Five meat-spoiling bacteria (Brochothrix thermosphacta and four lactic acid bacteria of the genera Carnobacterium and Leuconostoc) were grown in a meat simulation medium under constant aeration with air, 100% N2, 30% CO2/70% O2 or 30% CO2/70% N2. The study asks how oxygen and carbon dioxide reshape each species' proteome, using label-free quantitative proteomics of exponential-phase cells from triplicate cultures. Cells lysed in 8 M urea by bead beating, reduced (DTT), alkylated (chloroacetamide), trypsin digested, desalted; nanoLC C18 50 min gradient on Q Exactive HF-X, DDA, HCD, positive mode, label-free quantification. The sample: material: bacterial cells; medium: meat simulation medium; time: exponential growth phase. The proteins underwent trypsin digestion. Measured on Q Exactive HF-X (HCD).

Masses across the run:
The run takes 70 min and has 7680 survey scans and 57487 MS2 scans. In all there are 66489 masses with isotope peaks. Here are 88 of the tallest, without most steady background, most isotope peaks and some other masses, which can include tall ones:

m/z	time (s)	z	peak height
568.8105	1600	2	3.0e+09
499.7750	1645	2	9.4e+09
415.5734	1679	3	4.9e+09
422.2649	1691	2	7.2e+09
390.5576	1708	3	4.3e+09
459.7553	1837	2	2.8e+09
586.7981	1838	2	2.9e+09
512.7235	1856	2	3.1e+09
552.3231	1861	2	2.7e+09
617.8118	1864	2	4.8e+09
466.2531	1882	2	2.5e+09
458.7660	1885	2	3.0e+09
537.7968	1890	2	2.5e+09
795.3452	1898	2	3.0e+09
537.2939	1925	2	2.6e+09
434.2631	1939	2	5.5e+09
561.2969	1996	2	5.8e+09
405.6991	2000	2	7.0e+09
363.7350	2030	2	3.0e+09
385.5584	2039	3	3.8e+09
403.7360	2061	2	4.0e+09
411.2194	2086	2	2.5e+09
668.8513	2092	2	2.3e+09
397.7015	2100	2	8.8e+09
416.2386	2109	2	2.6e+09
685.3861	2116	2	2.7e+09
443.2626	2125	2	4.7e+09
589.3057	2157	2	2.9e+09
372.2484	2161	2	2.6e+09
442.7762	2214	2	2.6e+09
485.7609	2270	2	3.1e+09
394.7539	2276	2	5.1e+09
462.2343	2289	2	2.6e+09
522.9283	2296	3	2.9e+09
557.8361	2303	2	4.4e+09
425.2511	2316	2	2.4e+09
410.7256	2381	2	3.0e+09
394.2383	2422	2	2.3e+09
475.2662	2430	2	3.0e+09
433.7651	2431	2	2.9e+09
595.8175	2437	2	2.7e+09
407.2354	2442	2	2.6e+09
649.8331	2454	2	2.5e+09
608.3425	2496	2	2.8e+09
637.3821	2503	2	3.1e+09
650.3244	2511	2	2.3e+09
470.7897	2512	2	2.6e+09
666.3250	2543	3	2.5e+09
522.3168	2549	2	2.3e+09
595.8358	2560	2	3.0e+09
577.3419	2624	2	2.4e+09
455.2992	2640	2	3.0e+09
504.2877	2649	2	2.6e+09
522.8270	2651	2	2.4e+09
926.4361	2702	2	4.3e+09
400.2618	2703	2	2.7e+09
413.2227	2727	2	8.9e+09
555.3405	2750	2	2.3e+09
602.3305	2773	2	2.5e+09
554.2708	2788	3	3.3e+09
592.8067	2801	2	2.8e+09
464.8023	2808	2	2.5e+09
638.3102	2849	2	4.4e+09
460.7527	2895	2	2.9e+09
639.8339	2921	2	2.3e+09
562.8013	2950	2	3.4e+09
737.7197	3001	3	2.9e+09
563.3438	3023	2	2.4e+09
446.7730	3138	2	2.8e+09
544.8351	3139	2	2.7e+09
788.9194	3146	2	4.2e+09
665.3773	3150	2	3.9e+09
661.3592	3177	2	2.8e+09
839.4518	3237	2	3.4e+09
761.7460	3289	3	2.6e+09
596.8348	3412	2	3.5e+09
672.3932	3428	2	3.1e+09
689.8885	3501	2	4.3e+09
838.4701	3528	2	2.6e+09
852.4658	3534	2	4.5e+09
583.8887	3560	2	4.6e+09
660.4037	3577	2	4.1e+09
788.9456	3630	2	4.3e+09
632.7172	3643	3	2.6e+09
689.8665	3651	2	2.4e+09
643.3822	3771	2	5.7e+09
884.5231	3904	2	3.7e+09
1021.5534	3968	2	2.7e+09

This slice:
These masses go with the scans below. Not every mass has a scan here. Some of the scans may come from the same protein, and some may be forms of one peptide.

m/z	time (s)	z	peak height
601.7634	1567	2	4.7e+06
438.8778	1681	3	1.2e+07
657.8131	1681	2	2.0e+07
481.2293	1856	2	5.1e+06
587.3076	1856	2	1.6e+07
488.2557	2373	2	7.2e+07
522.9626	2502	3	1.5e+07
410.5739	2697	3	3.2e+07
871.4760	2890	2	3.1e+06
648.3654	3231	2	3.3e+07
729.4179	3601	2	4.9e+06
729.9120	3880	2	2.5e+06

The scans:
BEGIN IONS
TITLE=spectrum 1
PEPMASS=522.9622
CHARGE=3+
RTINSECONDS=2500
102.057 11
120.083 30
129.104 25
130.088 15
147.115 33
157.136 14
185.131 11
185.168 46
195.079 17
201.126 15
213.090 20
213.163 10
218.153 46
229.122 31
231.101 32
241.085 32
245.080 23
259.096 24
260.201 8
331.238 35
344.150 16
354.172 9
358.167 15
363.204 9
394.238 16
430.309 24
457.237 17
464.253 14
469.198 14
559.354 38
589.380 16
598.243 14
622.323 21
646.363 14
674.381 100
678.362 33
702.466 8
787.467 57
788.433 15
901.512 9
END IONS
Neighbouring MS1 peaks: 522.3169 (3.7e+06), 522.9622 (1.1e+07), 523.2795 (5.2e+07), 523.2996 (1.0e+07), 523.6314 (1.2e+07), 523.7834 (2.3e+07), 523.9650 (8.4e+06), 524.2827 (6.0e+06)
Assigned peaks: 363.204: y3; 464.253: y4; 589.380: b5; 622.323: y6; 646.363: b12 2+; 702.466: b6
Proposed peptide: KYILAIDQGTTSTR
Conf.: possible
Other contenders: KYILALDQGTTSTR [possible]
Source protein: Glycerol kinase (glpK, A0A1D2L3N7)
Further peaks fit a co-eluting peptide: EELDEVIAK, charge 2, m/z 523.28; its peaks: 147.115: y1; 218.153: y2; 259.096: b2; 331.238: y3; 430.309: y4; 559.354: y5; 674.381: y6; 787.467: y7

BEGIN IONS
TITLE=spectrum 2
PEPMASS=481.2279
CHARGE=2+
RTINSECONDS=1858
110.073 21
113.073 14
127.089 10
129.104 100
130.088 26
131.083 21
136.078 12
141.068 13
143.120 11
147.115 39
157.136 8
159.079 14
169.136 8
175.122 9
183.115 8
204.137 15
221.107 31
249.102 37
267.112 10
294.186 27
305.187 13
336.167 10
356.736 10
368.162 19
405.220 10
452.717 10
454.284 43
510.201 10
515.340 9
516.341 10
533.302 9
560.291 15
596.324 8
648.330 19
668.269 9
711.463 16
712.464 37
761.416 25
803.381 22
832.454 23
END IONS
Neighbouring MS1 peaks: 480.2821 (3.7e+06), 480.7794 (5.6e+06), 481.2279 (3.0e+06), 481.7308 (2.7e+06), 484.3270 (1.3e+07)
Assigned peaks: 110.073: immonium H; 129.104: y1-H2O; 130.088: y1-NH3; 131.083: a2; 141.068: b2-H2O; 147.115: y1; 159.079: b2; 294.186: y2; 336.167: y5-NH3 2+; 405.220: y3-H2O; 452.717: y7 2+; 510.201: internal DQHE; 560.291: y4; 668.269: b6; 803.381: y6
Proposed peptide: GTDQHEFK
Conf.: confident
Source protein: a variant or close relative of Glycerol kinase (glpK, A0A1D2L3N7)

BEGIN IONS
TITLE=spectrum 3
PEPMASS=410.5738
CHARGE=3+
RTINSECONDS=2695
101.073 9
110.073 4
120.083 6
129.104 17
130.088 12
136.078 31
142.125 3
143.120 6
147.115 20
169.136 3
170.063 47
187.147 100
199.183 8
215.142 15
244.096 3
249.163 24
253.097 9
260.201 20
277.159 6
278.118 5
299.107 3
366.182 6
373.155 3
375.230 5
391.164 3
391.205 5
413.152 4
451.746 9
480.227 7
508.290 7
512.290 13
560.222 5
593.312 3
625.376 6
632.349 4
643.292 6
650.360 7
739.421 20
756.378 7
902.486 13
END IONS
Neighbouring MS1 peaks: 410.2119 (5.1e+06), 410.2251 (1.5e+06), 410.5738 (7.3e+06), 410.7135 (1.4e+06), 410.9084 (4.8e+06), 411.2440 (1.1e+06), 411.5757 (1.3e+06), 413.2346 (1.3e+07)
Assigned peaks: 110.073: immonium H; 129.104: y1-H2O; 130.088: y1-NH3; 136.078: immonium Y; 147.115: y1; 187.147: a2; 215.142: b2; 249.163: internal LY-CO; 253.097: internal HD; 260.201: y2; 277.159: internal LY; 278.118: internal YN; 366.182: internal IHD; 375.230: y3; 391.205: internal LYN; 451.746: y7 2+; 480.227: internal NIHD; 508.290: y8 2+; 512.290: y4; 625.376: y5; 739.421: y6; 902.486: y7
Proposed peptide: TLLYNIHDLK
Conf.: confident
Source protein: a variant or close relative of Glycerol kinase (glpK, A0A1D2L3N7)

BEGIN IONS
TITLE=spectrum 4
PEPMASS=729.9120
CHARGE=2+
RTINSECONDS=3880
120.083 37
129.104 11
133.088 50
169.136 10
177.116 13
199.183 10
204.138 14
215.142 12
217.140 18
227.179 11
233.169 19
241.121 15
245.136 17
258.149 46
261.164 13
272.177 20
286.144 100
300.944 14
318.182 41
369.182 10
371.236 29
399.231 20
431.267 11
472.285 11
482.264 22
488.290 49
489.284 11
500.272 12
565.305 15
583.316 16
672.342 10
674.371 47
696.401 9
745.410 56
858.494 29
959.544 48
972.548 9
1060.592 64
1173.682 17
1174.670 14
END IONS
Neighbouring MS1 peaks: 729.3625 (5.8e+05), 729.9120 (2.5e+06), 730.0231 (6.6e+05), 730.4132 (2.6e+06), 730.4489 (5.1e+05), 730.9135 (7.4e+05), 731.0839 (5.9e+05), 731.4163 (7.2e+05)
Assigned peaks: 129.104: y1-H2O; 199.183: internal LL-CO; 204.138: y2; 215.142: internal LT; 227.179: internal LL; 258.149: a3; 286.144: b3; 318.182: y3; 371.236: a4; 399.231: b4; 431.267: y4; 472.285: a5; 482.264: b5-H2O; 488.290: y5; 500.272: b5; 583.316: b6-H2O; 674.371: y6; 696.401: b7-H2O; 745.410: y7; 858.494: y8; 959.544: y9; 1060.592: y10; 1173.682: y11
Proposed peptide: N(+0.98)GLLTTLAWGINGK
Conf.: confident
Source protein: a variant or close relative of Glycerol kinase (glpK, A0A1D2L3N7)

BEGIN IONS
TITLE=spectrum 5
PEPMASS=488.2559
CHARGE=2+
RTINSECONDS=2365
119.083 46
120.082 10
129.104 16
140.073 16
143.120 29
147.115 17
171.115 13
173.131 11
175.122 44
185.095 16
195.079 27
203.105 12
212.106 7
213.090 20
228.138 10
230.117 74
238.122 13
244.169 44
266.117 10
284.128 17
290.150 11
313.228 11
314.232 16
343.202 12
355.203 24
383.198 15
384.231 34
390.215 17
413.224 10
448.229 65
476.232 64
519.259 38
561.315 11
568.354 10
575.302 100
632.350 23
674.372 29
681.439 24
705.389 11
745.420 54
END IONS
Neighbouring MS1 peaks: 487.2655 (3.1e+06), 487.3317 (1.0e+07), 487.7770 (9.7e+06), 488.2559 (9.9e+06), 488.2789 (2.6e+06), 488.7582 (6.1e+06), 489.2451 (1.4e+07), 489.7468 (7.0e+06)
Assigned peaks: 175.122: y1; 203.105: a2; 213.090: b2-H2O; 284.128: b3-H2O; 290.150: y2; 383.198: b4-H2O; 476.232: y3; 575.302: y4; 674.372: y5
Proposed peptide: ETAVVWDR
Conf.: confident
Source protein: Glycerol kinase (glpK, A0A1D2L3N7)

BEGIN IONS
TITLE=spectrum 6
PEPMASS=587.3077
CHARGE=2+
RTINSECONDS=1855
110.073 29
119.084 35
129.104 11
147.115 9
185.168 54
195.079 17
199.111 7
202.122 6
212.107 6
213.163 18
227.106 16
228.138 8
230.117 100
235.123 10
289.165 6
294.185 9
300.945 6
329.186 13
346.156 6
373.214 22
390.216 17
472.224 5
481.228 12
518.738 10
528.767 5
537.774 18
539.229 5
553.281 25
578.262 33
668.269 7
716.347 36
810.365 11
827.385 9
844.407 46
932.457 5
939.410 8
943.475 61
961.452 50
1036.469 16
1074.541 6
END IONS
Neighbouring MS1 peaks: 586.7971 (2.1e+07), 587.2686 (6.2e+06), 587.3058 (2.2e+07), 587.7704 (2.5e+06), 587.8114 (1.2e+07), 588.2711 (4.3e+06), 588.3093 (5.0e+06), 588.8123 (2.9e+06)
Assigned peaks: 110.073: immonium H; 129.104: y1-H2O; 147.115: y1; 185.168: a2; 213.163: b2; 294.185: y2; 472.224: y8-H2O 2+; 481.228: y8 2+; 528.767: y9-H2O 2+; 537.774: y9 2+; 961.452: y8; 1074.541: y9
Proposed peptide: VLGTDQHEFK
Conf.: probable
Source protein: a variant or close relative of Glycerol kinase (glpK, A0A1D2L3N7)
Further peaks fit a co-eluting peptide: TQVQYYGTGR, charge 2, m/z 586.80; its peaks: 230.117: b2; 329.186: b3; 390.216: y4; 553.281: y5; 716.347: y6; 844.407: y7; 943.475: y8

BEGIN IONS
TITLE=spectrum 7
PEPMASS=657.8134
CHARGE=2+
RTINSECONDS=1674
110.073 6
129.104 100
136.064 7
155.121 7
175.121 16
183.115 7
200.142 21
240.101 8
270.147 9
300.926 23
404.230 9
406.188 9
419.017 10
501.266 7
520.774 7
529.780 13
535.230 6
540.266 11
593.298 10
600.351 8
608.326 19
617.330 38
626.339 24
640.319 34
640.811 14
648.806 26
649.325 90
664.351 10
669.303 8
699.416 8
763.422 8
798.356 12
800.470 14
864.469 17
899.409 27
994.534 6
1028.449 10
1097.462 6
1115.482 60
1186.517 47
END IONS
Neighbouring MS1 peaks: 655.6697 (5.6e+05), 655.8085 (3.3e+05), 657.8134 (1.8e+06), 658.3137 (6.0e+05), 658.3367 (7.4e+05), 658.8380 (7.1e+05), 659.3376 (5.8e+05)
Assigned peaks: 175.121: y1; 183.115: b2-NH3; 200.142: b2; 270.147: b3-NH3; 540.266: y4; 648.806: prec-H2O 2+; 798.356: y6; 899.409: y7; 1028.449: y8; 1097.462: y9-H2O; 1115.482: y9; 1186.517: y10
Proposed peptide: KASETEEYAMR
Conf.: confident
Source protein: a variant or close relative of Glycerol kinase (glpK, A0A1D2L3N7)

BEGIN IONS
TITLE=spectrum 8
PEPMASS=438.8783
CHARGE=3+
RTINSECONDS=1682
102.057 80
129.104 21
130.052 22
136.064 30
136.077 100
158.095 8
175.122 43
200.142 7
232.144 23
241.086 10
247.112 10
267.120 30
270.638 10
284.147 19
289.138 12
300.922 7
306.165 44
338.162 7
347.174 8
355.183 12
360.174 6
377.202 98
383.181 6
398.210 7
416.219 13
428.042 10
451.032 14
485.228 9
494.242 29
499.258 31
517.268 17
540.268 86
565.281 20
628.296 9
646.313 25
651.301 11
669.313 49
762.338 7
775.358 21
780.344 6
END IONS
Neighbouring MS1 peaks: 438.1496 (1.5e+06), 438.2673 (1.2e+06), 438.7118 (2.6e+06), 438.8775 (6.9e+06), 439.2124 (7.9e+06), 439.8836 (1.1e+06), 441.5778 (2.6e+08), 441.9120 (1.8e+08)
The same neutral mass as scan 7, in a different charge state and at about the same time. The peaks in common include that scan's b2, y1 and y4.
Assigned peaks: 102.057: immonium E; 136.077: immonium Y; 158.095: y1-NH3; 175.122: y1; 200.142: b2; 270.638: y4 2+; 289.138: y2-NH3; 306.165: y2; 360.174: y3-NH3; 377.202: y3; 398.210: b4-H2O; 416.219: b4; 499.258: b5-H2O; 517.268: b5; 540.268: y4; 646.313: b6; 651.301: y5-H2O; 669.313: y5; 775.358: b7; 780.344: y6-H2O
Proposed peptide: KASETEEYAMR
Conf.: confident
Source protein: a variant or close relative of Glycerol kinase (glpK, A0A1D2L3N7)

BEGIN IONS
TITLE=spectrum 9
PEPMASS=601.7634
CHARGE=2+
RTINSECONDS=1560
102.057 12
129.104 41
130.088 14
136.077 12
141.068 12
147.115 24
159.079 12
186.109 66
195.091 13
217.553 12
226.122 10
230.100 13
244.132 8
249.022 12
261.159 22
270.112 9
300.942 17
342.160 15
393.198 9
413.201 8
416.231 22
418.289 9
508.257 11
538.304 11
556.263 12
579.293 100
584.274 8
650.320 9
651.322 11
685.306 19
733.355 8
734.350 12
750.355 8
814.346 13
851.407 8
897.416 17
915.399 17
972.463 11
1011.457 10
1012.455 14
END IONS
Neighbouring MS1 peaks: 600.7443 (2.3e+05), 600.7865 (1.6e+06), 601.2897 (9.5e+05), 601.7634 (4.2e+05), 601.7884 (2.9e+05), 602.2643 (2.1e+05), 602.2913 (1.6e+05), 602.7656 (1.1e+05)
Assigned peaks: 102.057: immonium E; 136.077: immonium Y; 141.068: b2-H2O; 159.079: b2; 270.112: b3-H2O; 393.198: y3; 556.263: y4; 685.306: y5; 750.355: y6-CH4SO; 814.346: y6; 851.407: y7-CH4SO; 915.399: y7
Proposed peptide: ASETEEYAM(+15.99)R
Conf.: confident
Source protein: a variant or close relative of Glycerol kinase (glpK, A0A1D2L3N7)

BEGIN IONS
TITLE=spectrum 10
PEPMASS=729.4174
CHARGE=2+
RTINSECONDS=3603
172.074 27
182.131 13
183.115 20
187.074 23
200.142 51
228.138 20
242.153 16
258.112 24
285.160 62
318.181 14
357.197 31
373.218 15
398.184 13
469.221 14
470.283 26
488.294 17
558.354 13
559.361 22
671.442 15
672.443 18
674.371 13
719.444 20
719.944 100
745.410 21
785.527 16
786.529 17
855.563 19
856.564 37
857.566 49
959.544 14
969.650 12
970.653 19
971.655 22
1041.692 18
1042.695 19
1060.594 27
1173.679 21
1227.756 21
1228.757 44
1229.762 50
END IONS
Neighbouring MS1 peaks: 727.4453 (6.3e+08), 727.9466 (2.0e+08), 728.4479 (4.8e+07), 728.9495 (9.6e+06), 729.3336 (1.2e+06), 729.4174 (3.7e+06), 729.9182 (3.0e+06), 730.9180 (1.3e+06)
Against scan 4, this peptide measures about 0.99 Da lighter. Shared peaks include scan 4's y3, y5, y6, y7, y9, y10 and y11. Moved by the same mass: that scan's b3 to 285.160.
Assigned peaks: 172.074: b2; 285.160: b3; 318.181: y3; 488.294: y5; 674.371: y6; 745.410: y7; 959.544: y9; 1060.594: y10; 1173.679: y11
Proposed peptide: NGLLTTLAWGINGK
Conf.: confident
Source protein: a variant or close relative of Glycerol kinase (glpK, A0A1D2L3N7)

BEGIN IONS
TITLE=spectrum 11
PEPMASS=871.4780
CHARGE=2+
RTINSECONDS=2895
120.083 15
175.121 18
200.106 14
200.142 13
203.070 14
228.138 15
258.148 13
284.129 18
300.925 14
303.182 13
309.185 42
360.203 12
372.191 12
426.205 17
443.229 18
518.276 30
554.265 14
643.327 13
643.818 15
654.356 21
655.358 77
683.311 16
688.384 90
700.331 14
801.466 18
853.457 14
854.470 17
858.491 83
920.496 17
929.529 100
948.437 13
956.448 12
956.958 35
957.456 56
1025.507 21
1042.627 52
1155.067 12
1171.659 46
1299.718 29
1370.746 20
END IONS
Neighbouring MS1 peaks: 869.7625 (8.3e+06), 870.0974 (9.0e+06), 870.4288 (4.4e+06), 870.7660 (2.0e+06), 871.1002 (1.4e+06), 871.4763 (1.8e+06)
Assigned peaks: 175.121: y1; 200.106: internal AQ; 228.138: internal GIG; 258.148: b3; 303.182: y2; 372.191: b4; 426.205: b5-NH3; 443.229: b5; 518.276: y4; 554.265: b6-NH3; 683.311: b7-NH3; 688.384: y6; 700.331: b7; 801.466: y7; 858.491: y8; 929.529: y9; 1042.627: y10; 1171.659: y11; 1299.718: y12; 1370.746: y13
Proposed peptide: TGVNAQEIAGIGITNQR
Conf.: confident
Source protein: Glycerol kinase (glpK, A0A1D2L3N7)

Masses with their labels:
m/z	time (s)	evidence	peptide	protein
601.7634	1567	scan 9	ASETEEYAM(+15.99)R	a variant or close relative of glpK
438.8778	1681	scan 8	KASETEEYAMR	a variant or close relative of glpK
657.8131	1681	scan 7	KASETEEYAMR	a variant or close relative of glpK
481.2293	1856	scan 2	GTDQHEFK	a variant or close relative of glpK
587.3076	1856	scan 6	VLGTDQHEFK	a variant or close relative of glpK
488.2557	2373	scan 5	ETAVVWDR	glpK
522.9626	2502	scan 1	KYILAIDQGTTSTR (I or L uncertain)	glpK
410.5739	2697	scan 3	TLLYNIHDLK	a variant or close relative of glpK
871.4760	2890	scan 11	TGVNAQEIAGIGITNQR	glpK
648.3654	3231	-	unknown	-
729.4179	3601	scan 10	NGLLTTLAWGINGK	a variant or close relative of glpK
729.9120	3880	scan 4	N(+0.98)GLLTTLAWGINGK	a variant or close relative of glpK

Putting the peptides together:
- Scans 1, 2, 3, 4, 5, 6, 7, 8, 9, 10 and 11: 9 peptides of Glycerol kinase (glpK, A0A1D2L3N7) or of its close relatives.